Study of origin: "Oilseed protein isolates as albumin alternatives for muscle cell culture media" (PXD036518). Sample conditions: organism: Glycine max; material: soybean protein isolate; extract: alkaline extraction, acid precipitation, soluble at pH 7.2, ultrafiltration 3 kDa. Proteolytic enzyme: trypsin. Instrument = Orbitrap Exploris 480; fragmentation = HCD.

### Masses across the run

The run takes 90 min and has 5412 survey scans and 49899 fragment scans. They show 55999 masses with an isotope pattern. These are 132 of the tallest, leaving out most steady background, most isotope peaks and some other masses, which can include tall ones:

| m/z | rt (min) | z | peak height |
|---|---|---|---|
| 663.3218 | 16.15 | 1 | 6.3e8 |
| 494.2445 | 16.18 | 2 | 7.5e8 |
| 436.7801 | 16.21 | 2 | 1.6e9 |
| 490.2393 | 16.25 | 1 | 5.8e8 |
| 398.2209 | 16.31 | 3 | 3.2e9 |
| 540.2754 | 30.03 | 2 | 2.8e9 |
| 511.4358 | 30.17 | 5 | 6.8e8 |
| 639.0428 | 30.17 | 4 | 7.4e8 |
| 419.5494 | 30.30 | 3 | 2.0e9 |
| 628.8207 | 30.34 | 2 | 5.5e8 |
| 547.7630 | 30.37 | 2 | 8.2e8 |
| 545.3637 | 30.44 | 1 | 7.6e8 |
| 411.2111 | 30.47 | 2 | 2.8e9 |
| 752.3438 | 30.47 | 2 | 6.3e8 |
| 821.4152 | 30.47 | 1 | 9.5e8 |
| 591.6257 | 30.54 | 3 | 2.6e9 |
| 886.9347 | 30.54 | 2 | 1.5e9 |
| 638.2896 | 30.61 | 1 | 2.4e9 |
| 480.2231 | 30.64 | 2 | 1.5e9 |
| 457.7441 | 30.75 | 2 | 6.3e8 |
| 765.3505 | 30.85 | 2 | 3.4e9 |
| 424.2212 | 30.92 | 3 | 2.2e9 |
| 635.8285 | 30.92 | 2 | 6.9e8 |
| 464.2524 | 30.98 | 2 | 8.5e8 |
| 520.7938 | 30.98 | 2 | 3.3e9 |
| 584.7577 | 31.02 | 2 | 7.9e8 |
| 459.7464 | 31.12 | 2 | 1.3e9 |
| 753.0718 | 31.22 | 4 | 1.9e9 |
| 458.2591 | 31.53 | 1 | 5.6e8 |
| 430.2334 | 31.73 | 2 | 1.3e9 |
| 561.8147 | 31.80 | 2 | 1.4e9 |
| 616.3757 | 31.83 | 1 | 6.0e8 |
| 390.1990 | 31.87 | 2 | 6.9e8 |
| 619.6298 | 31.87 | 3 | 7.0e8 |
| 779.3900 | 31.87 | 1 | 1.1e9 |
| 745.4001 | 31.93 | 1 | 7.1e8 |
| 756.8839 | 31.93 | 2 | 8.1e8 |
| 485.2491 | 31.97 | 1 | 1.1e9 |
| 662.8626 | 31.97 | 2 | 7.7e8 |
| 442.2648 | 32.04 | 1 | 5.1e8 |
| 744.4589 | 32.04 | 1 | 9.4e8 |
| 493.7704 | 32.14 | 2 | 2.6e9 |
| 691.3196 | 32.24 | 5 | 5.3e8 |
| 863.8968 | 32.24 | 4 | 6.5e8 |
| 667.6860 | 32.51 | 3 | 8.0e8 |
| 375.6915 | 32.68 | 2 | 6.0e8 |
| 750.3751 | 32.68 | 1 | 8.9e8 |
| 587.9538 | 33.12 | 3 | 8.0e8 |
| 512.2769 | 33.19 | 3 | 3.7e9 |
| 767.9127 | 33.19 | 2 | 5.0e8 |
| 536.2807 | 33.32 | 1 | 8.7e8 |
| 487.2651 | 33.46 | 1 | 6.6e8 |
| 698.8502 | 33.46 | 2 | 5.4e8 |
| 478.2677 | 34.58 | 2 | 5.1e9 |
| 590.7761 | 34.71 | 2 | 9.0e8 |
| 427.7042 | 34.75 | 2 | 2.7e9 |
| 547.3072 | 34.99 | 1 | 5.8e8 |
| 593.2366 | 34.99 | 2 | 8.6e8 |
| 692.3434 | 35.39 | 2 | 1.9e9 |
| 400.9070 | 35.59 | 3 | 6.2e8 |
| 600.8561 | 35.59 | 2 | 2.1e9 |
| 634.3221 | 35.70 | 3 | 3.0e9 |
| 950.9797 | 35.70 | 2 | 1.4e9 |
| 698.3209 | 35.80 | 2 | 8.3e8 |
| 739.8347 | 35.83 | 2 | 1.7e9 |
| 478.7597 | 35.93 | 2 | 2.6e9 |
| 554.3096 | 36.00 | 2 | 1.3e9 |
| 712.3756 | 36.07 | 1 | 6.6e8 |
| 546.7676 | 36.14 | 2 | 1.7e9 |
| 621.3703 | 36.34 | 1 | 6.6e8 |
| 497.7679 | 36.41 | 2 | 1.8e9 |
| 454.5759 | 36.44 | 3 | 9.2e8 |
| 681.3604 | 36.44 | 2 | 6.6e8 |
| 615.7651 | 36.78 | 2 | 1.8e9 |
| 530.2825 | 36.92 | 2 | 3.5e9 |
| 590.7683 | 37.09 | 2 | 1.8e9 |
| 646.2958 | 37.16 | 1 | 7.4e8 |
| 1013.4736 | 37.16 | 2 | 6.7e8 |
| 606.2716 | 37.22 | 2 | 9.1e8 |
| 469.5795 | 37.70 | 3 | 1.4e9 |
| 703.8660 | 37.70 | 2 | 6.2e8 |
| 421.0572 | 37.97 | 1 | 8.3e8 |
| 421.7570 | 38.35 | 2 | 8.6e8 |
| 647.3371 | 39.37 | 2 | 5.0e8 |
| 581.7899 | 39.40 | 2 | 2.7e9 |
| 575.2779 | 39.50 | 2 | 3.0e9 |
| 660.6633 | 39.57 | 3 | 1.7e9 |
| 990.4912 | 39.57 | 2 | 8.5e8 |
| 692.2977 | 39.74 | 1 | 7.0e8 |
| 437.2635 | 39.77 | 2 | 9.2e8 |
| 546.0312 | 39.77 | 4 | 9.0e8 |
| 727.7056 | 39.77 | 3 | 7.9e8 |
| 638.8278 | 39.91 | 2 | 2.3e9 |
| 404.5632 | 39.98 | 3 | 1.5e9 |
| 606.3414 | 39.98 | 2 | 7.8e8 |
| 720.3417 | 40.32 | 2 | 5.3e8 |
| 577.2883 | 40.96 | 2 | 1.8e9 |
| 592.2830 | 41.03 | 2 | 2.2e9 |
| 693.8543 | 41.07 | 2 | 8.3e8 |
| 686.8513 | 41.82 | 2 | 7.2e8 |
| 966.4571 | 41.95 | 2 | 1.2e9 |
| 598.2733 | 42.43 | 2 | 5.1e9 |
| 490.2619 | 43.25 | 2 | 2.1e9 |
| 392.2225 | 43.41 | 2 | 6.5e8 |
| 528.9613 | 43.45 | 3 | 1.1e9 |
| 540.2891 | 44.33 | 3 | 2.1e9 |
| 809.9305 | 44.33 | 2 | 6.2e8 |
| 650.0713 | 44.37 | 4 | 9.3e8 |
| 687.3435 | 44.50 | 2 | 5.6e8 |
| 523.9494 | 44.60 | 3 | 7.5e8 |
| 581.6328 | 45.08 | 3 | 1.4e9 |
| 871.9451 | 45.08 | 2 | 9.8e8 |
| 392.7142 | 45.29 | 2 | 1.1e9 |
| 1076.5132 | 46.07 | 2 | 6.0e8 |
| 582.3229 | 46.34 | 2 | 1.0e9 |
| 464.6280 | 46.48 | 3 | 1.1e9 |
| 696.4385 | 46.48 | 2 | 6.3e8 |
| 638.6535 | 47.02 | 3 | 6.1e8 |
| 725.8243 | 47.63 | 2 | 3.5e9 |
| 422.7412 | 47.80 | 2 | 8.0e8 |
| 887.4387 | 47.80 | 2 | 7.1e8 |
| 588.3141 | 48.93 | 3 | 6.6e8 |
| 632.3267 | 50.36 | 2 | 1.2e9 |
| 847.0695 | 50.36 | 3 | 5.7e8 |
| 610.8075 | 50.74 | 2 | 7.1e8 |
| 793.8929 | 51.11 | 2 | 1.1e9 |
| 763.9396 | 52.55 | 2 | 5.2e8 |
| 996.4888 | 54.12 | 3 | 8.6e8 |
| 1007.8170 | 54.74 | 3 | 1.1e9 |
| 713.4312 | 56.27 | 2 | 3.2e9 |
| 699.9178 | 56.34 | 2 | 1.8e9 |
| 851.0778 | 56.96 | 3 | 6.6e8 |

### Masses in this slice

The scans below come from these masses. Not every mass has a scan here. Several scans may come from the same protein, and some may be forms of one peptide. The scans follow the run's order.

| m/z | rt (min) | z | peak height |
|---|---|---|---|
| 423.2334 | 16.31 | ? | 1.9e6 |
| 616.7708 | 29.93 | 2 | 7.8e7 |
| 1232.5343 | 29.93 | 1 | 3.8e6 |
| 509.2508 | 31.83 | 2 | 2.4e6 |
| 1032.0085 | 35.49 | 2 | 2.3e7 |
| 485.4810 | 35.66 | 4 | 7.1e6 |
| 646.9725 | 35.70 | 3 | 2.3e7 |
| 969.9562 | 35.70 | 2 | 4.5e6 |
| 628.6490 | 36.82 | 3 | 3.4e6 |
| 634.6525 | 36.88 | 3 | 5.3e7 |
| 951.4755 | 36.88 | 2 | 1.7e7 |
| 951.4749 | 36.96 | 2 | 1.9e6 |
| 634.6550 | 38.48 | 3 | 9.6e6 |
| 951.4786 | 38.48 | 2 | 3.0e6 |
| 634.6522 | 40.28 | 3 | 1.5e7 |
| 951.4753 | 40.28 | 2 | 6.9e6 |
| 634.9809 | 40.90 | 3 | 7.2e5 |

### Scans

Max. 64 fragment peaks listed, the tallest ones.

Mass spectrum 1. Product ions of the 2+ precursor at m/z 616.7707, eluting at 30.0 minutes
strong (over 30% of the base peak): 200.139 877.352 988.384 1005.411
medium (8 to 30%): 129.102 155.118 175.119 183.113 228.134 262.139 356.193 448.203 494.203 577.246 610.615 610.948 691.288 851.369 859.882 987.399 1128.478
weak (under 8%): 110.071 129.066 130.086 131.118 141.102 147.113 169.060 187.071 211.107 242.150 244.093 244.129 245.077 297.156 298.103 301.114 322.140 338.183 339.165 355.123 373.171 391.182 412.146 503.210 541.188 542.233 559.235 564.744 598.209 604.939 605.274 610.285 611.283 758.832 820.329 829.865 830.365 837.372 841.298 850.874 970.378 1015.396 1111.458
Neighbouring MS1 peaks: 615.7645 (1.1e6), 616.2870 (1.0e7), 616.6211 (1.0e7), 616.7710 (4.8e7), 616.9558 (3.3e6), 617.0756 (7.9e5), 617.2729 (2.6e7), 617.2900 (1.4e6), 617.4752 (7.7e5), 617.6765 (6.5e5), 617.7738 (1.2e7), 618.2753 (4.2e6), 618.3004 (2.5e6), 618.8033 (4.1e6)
Assignment: NLQGENEGEDK (0.99)
From: Glycinin G1 (GY1, P04776)
Explained peaks: {"147.11": "y1", "262.14": "y2", "391.18": "y3", "448.20": "y4", "577.25": "y5", "691.29": "y6", "820.33": "y7", "877.35": "y8", "1005.41": "y9", "503.21": "y9 2+", "228.13": "b2", "356.19": "b3", "129.10": "y1-H2O", "130.09": "y1-NH3", "244.13": "y2-H2O", "373.17": "y3-H2O", "559.24": "y5-H2O", "987.40": "y9-H2O", "988.38": "y9-NH3", "494.20": "y9-H2O 2+", "211.11": "b2-NH3", "338.18": "b3-H2O", "339.17": "b3-NH3", "200.14": "a2", "169.06": "GE-H2O internal", "187.07": "GE internal", "242.15": "LQ internal", "244.09": "EN internal", "245.08": "ED internal", "301.11": "GEN internal"}

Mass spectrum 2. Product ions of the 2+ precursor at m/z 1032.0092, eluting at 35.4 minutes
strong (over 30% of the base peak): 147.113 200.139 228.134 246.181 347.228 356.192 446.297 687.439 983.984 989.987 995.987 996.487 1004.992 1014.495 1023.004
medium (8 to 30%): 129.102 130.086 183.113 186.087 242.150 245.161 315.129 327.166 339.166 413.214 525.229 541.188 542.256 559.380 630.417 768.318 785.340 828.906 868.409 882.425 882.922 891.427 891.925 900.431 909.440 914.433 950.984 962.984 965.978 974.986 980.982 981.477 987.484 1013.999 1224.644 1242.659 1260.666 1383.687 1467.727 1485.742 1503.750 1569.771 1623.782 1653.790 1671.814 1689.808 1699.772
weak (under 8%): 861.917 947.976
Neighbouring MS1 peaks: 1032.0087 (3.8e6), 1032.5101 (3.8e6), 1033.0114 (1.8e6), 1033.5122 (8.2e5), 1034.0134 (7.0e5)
Relative to scan 1, the neutral mass is about 830.48 Da heavier. Recurring here: that scan's b2, b3 and y1.
Assignment: NLQGENEGEDK[Hex]GAIVTVK (0.80)
From: Glycinin G1 (GY1, P04776), if the peptide is right
Explained peaks: {"147.11": "y1", "246.18": "y2", "347.23": "y3", "446.30": "y4", "559.38": "y5", "630.42": "y6", "687.44": "y7", "974.99": "y17 2+", "228.13": "b2", "356.19": "b3", "413.21": "b4", "542.26": "b5", "785.34": "b7", "129.10": "y1-H2O", "130.09": "y1-NH3", "1260.67": "y11-H2O", "1503.75": "y13-H2O", "1689.81": "y15-H2O", "965.98": "y17-H2O 2+", "339.17": "b3-NH3", "525.23": "b5-NH3", "768.32": "b7-NH3", "1699.77": "b15-NH3", "200.14": "a2", "1023.00": "prec-H2O 2+", "186.09": "QG internal", "242.15": "LQ internal", "315.13": "QGE internal"}

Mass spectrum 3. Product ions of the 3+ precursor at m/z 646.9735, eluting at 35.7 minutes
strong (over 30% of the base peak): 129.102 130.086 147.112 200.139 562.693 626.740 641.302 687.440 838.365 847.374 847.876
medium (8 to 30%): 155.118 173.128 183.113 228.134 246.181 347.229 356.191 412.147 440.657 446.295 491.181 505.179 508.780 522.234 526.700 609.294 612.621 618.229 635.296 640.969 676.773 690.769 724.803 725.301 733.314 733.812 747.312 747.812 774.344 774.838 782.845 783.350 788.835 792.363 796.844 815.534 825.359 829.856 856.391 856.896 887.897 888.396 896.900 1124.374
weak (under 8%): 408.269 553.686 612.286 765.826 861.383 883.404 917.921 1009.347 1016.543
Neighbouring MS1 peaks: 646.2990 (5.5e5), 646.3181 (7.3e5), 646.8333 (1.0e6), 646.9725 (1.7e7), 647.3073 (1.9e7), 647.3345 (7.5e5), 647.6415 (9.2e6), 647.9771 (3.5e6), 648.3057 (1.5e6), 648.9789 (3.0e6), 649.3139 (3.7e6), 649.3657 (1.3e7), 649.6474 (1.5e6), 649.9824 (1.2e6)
Compared with scan 1, this peptide measures about 706.37 Da heavier. The peaks in common include that scan's b2, b3 and y1. Moved by the same mass, divided by the ion's charge: that scan's y9 2+ to 856.39 (y16 2+ here).
Assignment: NLQGENEGEDKGAIVTVK + a calcium ion in place of two protons (+37.947 Da) (site open) (0.90)
From: Glycinin G1 (GY1, P04776)
Explained peaks: {"147.11": "y1", "246.18": "y2", "347.23": "y3", "446.30": "y4", "687.44": "y7", "815.53": "y8", "408.27": "y8 2+", "792.36": "y15 2+", "856.39": "y16 2+", "228.13": "b2", "356.19": "b3", "1009.35": "b9", "1124.37": "b10", "626.74": "b11 2+", "690.77": "b13 2+", "747.31": "b14 2+", "796.84": "b15 2+", "847.37": "b16 2+", "896.90": "b17 2+", "129.10": "y1-H2O", "130.09": "y1-NH3", "783.35": "y15-H2O 2+", "847.88": "y16-NH3 2+", "618.23": "b11-NH3 2+", "838.37": "b16-H2O 2+", "887.90": "b17-H2O 2+", "888.40": "b17-NH3 2+", "200.14": "a2", "640.97": "prec-H2O 3+", "641.30": "prec-NH3 3+", "747.81": "b14 2+ M+1", "856.90": "y16 2+ M+1"}

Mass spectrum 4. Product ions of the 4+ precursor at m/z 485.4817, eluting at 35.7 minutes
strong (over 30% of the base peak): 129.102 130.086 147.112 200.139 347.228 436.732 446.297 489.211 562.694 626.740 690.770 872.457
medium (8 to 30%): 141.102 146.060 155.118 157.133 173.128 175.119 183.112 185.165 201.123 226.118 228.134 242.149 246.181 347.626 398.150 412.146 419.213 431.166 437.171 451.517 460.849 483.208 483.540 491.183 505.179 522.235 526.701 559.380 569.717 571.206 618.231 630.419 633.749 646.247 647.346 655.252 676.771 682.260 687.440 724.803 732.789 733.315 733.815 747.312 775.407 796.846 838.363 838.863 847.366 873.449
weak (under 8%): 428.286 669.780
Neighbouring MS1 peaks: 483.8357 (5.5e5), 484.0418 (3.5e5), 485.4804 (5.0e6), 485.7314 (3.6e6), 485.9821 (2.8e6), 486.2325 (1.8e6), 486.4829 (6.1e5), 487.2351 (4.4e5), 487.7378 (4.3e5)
Assignment: NLQGENEGEDKGAIVTVK + a calcium ion in place of two protons (+37.947 Da) (site open) (0.40)
From: Glycinin G1 (GY1, P04776), if the peptide is right
Explained peaks: {"147.11": "y1", "246.18": "y2", "347.23": "y3", "446.30": "y4", "559.38": "y5", "630.42": "y6", "687.44": "y7", "228.13": "b2", "626.74": "b11 2+", "655.25": "b12 2+", "690.77": "b13 2+", "747.31": "b14 2+", "796.85": "b15 2+", "847.37": "b16 2+", "129.10": "y1-H2O", "130.09": "y1-NH3", "428.29": "y4-H2O", "618.23": "b11-NH3 2+", "646.25": "b12-H2O 2+", "682.26": "b13-NH3 2+", "838.36": "b16-H2O 2+", "838.86": "b16-NH3 2+", "200.14": "a2", "173.13": "VT-CO internal", "183.11": "VT-H2O internal", "201.12": "VT internal", "242.15": "LQ internal"}

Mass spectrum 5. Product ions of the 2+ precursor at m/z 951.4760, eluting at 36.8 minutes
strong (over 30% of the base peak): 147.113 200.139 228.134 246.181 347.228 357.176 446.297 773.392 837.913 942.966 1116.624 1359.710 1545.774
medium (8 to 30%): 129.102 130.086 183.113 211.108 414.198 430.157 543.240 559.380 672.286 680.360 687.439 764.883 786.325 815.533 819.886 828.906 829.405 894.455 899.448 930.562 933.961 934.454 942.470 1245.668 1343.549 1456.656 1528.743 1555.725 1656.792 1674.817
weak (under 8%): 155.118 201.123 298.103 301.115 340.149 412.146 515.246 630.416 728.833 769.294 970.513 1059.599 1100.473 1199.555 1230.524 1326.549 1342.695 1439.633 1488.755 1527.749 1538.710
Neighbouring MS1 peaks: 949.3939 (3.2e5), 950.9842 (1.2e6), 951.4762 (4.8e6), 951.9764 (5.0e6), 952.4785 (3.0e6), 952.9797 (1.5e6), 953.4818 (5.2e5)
Against scan 3, the neutral mass is about 36.96 Da lighter. Recurring here: scan 3's b2, y1, y2, y3, y4, y7 and y8. Moved by the same mass, divided by the ion's charge: that scan's b13 2+ to 672.29, b14 2+ to 728.83, y16 2+ to 837.91.
Assignment: NLQ[Deamidated]GENEGEDKGAIVTVK (0.99)
From: Glycinin G1 (GY1, P04776)
Explained peaks: {"147.11": "y1", "246.18": "y2", "347.23": "y3", "446.30": "y4", "559.38": "y5", "630.42": "y6", "687.44": "y7", "815.53": "y8", "930.56": "y9", "1059.60": "y10", "1116.62": "y11", "1245.67": "y12", "1359.71": "y13", "680.36": "y13 2+", "1488.76": "y14", "1545.77": "y15", "773.39": "y15 2+", "1674.82": "y16", "837.91": "y16 2+", "894.46": "y17 2+", "228.13": "b2", "357.18": "b3", "414.20": "b4", "543.24": "b5", "786.33": "b7", "672.29": "b13 2+", "1456.66": "b14", "728.83": "b14 2+", "1555.73": "b15", "129.10": "y1-H2O", "130.09": "y1-NH3", "1342.70": "y13-NH3", "1528.74": "y15-NH3", "764.88": "y15-NH3 2+", "829.41": "y16-NH3 2+", "211.11": "b2-NH3", "340.15": "b3-NH3", "769.29": "b7-NH3", "1326.55": "b13-NH3", "1439.63": "b14-NH3", "819.89": "b16-H2O 2+", "200.14": "a2", "515.25": "a5", "942.47": "prec-H2O 2+", "942.97": "prec-NH3 2+", "183.11": "VT-H2O internal", "201.12": "VT internal", "301.12": "GEN internal", "430.16": "Q[Deamidated]GEN internal"}

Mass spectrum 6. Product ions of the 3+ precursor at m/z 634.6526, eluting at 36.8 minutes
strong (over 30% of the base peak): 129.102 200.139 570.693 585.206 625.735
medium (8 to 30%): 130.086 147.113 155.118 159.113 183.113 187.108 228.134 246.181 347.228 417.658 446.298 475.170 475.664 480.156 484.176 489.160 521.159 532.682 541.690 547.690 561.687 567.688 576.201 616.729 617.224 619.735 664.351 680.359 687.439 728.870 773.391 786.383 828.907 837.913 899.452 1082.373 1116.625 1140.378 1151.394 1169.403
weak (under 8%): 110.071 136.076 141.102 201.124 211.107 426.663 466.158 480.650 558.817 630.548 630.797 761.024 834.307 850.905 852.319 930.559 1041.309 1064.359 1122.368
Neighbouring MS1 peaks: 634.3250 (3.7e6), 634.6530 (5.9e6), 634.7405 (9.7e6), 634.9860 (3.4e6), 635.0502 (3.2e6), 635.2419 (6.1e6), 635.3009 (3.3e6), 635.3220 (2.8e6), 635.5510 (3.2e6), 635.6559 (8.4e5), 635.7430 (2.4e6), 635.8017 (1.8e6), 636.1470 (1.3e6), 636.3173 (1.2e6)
The same neutral mass as scan 5, in a different charge state and at about the same time. Shared peaks include that scan's y3, y4, y7, y9, y11, y13 2+, y15 2+ and y16 2+.
Assignment: NLQ[Deamidated]GENEGEDKGAIVTVK (0.98)
From: Glycinin G1 (GY1, P04776)
Explained peaks: {"147.11": "y1", "246.18": "y2", "347.23": "y3", "446.30": "y4", "687.44": "y7", "930.56": "y9", "1116.63": "y11", "558.82": "y11 2+", "680.36": "y13 2+", "773.39": "y15 2+", "837.91": "y16 2+", "228.13": "b2", "129.10": "y1-H2O", "130.09": "y1-NH3", "828.91": "y16-H2O 2+", "211.11": "b2-NH3", "200.14": "a2"}

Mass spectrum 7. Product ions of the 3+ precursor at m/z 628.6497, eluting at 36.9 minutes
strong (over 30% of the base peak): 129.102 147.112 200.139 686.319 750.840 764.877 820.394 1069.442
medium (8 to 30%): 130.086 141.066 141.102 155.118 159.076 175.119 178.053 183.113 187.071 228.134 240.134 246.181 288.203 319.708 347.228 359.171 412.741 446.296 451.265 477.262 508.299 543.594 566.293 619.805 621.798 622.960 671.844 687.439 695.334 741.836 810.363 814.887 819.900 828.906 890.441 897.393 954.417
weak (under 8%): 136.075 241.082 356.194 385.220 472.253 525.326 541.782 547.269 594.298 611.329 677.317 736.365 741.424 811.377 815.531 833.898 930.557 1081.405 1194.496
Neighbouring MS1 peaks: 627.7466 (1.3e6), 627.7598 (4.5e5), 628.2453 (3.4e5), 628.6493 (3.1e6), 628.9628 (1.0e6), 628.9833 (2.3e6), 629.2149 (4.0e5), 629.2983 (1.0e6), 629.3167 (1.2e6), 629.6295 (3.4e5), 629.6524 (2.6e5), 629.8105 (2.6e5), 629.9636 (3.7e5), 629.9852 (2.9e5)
Compared with scan 6, this peptide measures about 18.01 Da lighter. Recurring here: scan 6's b2, y1, y2, y3, y4, y7 and y9. Shifted by that mass, divided by the ion's charge: scan 6's y16 2+ to 828.91.
Assignment: NLQGEN[Ammonia-loss]EGEDKGAIVTVK (0.70)
From: Glycinin G1 (GY1, P04776), if the peptide is right
Explained peaks: {"147.11": "y1", "246.18": "y2", "347.23": "y3", "446.30": "y4", "687.44": "y7", "815.53": "y8", "930.56": "y9", "671.84": "y13 2+", "736.37": "y14 2+", "764.88": "y15 2+", "828.91": "y16 2+", "228.13": "b2", "356.19": "b3", "129.10": "y1-H2O", "130.09": "y1-NH3", "820.39": "y16-NH3 2+", "811.38": "b16-NH3 2+", "200.14": "a2"}

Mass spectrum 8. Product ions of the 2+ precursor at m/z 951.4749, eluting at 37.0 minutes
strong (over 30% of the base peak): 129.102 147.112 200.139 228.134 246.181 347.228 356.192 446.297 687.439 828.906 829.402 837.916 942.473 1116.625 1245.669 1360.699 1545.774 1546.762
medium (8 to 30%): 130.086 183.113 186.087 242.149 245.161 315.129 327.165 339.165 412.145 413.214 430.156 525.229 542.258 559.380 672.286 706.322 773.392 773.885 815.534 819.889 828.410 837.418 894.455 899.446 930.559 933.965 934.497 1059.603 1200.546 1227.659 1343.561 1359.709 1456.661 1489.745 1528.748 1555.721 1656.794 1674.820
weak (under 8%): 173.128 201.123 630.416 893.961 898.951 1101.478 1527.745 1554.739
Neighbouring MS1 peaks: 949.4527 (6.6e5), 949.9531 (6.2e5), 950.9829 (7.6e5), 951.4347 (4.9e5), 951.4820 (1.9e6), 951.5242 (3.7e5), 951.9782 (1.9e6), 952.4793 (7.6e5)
The same neutral mass as scan 6, at another charge and at about the same time. A modification may sit on another residue here, which would move the fragments between the two sites. Recurring here: that scan's y1, y2, y3, y4, y7, y9, y11 and y16 2+.
Assignment: NLQGEN[Deamidated]EGEDKGAIVTVK (0.99)
From: Glycinin G1 (GY1, P04776)
Explained peaks: {"147.11": "y1", "246.18": "y2", "347.23": "y3", "446.30": "y4", "559.38": "y5", "630.42": "y6", "687.44": "y7", "815.53": "y8", "930.56": "y9", "1059.60": "y10", "1116.63": "y11", "1245.67": "y12", "1360.70": "y13", "1489.75": "y14", "1546.76": "y15", "773.89": "y15 2+", "1674.82": "y16", "837.92": "y16 2+", "894.46": "y17 2+", "228.13": "b2", "356.19": "b3", "413.21": "b4", "542.26": "b5", "1343.56": "b13", "672.29": "b13 2+", "1456.66": "b14", "1555.72": "b15", "129.10": "y1-H2O", "130.09": "y1-NH3", "1227.66": "y12-H2O", "1528.75": "y15-H2O", "828.91": "y16-H2O 2+", "829.40": "y16-NH3 2+", "339.17": "b3-NH3", "525.23": "b5-NH3", "819.89": "b16-H2O 2+", "200.14": "a2", "942.47": "prec-H2O 2+", "173.13": "VT-CO internal", "183.11": "VT-H2O internal", "186.09": "QG internal", "201.12": "VT internal", "242.15": "LQ internal", "315.13": "QGE internal", "430.16": "QGEN[Deamidated] internal"}

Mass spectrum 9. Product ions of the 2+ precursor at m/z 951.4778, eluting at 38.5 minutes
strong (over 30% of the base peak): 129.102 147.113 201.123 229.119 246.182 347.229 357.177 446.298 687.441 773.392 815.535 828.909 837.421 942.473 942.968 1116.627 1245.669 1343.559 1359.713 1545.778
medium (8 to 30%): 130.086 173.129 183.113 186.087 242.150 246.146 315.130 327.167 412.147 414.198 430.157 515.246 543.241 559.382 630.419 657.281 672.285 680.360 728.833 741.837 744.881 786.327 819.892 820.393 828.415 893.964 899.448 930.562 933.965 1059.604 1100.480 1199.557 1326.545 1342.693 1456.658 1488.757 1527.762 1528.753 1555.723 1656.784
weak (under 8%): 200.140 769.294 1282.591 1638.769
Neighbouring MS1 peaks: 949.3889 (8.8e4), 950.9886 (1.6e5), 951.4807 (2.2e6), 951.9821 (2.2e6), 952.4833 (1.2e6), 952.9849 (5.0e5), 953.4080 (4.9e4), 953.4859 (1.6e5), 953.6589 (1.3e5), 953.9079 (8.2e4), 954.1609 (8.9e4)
The same precursor as scan 5, but 2 min later. A modification may sit on another residue here, which would move the fragments between the two sites. The peaks in common include scan 5's y10, y11, y12, y13, y13 2+, y14, y15 and y15 2+.
Assignment: N[Deamidated]LQGENEGEDKGAIVTVK (0.99)
From: Glycinin G1 (GY1, P04776)
Explained peaks: {"147.11": "y1", "246.18": "y2", "347.23": "y3", "446.30": "y4", "559.38": "y5", "630.42": "y6", "687.44": "y7", "815.54": "y8", "930.56": "y9", "1059.60": "y10", "1116.63": "y11", "1245.67": "y12", "1359.71": "y13", "680.36": "y13 2+", "1488.76": "y14", "744.88": "y14 2+", "1545.78": "y15", "773.39": "y15 2+", "837.42": "y16 2+", "893.96": "y17 2+", "229.12": "b2", "357.18": "b3", "414.20": "b4", "543.24": "b5", "657.28": "b6", "786.33": "b7", "672.29": "b13 2+", "1456.66": "b14", "728.83": "b14 2+", "1555.72": "b15", "1656.78": "b16", "129.10": "y1-H2O", "130.09": "y1-NH3", "1342.69": "y13-NH3", "1527.76": "y15-H2O", "1528.75": "y15-NH3", "828.42": "y16-H2O 2+", "828.91": "y16-NH3 2+", "769.29": "b7-NH3", "1326.55": "b13-NH3", "1638.77": "b16-H2O", "819.89": "b16-H2O 2+", "201.12": "a2", "515.25": "a5", "942.47": "prec-H2O 2+", "942.97": "prec-NH3 2+", "186.09": "QG internal", "242.15": "LQ internal", "315.13": "QGE internal", "430.16": "GENE internal", "820.39": "b16-H2O 2+ M+1"}

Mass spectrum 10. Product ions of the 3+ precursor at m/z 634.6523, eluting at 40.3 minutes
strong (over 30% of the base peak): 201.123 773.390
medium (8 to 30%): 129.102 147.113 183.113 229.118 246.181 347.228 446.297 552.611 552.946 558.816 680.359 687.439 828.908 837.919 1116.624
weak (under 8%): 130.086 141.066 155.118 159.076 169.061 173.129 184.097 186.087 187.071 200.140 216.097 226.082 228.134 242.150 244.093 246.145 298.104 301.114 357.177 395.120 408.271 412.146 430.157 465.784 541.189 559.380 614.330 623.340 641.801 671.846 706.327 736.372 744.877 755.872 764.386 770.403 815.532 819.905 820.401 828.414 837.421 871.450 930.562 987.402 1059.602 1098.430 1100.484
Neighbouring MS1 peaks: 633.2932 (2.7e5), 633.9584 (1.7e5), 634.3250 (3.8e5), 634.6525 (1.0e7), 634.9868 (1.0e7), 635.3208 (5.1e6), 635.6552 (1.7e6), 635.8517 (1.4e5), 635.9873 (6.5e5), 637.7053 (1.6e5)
Same neutral mass as scan 8, in a different charge state, but 3 min later. A modification may sit on another residue here, which would move the fragments between the two sites. Recurring here: that scan's y3, y4, y5, y7, y8, y9, y10 and y11.
Assignment: N[Deamidated]LQGENEGEDKGAIVTVK (0.98)
From: Glycinin G1 (GY1, P04776)
Explained peaks: {"147.11": "y1", "246.18": "y2", "347.23": "y3", "446.30": "y4", "559.38": "y5", "687.44": "y7", "815.53": "y8", "408.27": "y8 2+", "930.56": "y9", "465.78": "y9 2+", "1059.60": "y10", "1116.62": "y11", "558.82": "y11 2+", "623.34": "y12 2+", "680.36": "y13 2+", "744.88": "y14 2+", "773.39": "y15 2+", "837.42": "y16 2+", "229.12": "b2", "357.18": "b3", "129.10": "y1-H2O", "130.09": "y1-NH3", "614.33": "y12-H2O 2+", "671.85": "y13-NH3 2+", "736.37": "y14-NH3 2+", "764.39": "y15-H2O 2+", "828.41": "y16-H2O 2+", "828.91": "y16-NH3 2+", "201.12": "a2", "159.08": "GE-CO internal", "169.06": "GE-H2O internal", "186.09": "QG internal", "187.07": "GE internal", "216.10": "EN-CO internal", "226.08": "EN-H2O internal", "242.15": "LQ internal", "244.09": "EN internal", "301.11": "GEN internal", "430.16": "GENE internal", "837.92": "y16 2+ M+1"}

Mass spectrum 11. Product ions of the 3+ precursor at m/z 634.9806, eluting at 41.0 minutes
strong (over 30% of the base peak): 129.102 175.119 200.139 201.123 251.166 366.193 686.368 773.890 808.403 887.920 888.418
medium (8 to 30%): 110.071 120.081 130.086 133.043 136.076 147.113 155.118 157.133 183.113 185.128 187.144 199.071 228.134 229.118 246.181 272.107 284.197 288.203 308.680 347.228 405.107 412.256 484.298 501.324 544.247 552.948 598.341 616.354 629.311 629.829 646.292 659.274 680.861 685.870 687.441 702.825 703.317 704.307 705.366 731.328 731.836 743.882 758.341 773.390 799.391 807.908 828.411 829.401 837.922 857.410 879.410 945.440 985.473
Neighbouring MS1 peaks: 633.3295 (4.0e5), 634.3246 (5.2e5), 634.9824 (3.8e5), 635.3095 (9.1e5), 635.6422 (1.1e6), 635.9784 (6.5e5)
Compared with scan 9, this peptide measures about 0.98 Da heavier. Shared peaks include that scan's b2, y1, y2, y3 and y7. Moved by the same mass, divided by the ion's charge: scan 9's y13 2+ to 680.86, y15 2+ to 773.89, y16 2+ to 837.92.
Assignment: N[Deamidated]LQGEN[Deamidated]EGEDKGAIVTVK (0.65); or N[Deamidated]LQ[Deamidated]GENEGEDKGAIVTVK (0.10); or NLQ[Deamidated]GEN[Deamidated]EGEDKGAIVTVK (0.10)
From: Glycinin G1 (GY1, P04776)
Explained peaks, taking the likeliest candidate: {"147.11": "y1", "246.18": "y2", "347.23": "y3", "687.44": "y7", "680.86": "y13 2+", "773.89": "y15 2+", "837.92": "y16 2+", "229.12": "b2", "129.10": "y1-H2O", "130.09": "y1-NH3", "829.40": "y16-NH3 2+", "201.12": "a2", "629.31": "prec-NH3 3+"}

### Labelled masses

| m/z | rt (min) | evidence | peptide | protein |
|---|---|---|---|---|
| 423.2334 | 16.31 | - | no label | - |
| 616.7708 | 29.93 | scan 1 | NLQGENEGEDK | GY1 |
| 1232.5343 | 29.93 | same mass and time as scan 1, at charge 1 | NLQGENEGEDK | GY1 |
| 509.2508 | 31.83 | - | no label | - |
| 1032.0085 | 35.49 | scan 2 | NLQGENEGEDK[Hex]GAIVTVK (uncertain) | GY1, if the peptide is right |
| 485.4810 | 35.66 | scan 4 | NLQGENEGEDKGAIVTVK and a calcium ion in place of two protons (+37.947 Da), position not fixed by the fragments (only a guess) | GY1, if the peptide is right |
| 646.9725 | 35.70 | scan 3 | NLQGENEGEDKGAIVTVK plus a calcium ion in place of two protons (+37.947 Da), site not determined | GY1 |
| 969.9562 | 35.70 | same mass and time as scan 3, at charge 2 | NLQGENEGEDKGAIVTVK and a calcium ion in place of two protons (+37.947 Da), position not fixed by the fragments | GY1 |
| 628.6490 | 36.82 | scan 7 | NLQGEN[Ammonia-loss]EGEDKGAIVTVK (uncertain) | GY1, if the peptide is right |
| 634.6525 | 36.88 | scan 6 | NLQ[Deamidated]GENEGEDKGAIVTVK | GY1 |
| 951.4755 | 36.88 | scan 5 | NLQ[Deamidated]GENEGEDKGAIVTVK | GY1 |
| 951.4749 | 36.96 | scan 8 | NLQGEN[Deamidated]EGEDKGAIVTVK | GY1 |
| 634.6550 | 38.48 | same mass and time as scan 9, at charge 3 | N[Deamidated]LQGENEGEDKGAIVTVK | GY1 |
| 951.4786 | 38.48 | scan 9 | N[Deamidated]LQGENEGEDKGAIVTVK | GY1 |
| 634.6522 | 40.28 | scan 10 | N[Deamidated]LQGENEGEDKGAIVTVK | GY1 |
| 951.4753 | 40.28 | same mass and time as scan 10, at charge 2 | N[Deamidated]LQGENEGEDKGAIVTVK | GY1 |
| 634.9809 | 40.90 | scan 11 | N[Deamidated]LQGEN[Deamidated]EGEDKGAIVTVK (site uncertain) | GY1 |

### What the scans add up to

- Scans 1, 3, 5, 6, 8, 9, 10 and 11: 2 peptides of Glycinin G1 (GY1, P04776). These scans cover residues 242-259 of its 495 residues. Scans 2, 4 and 7 may belong here too.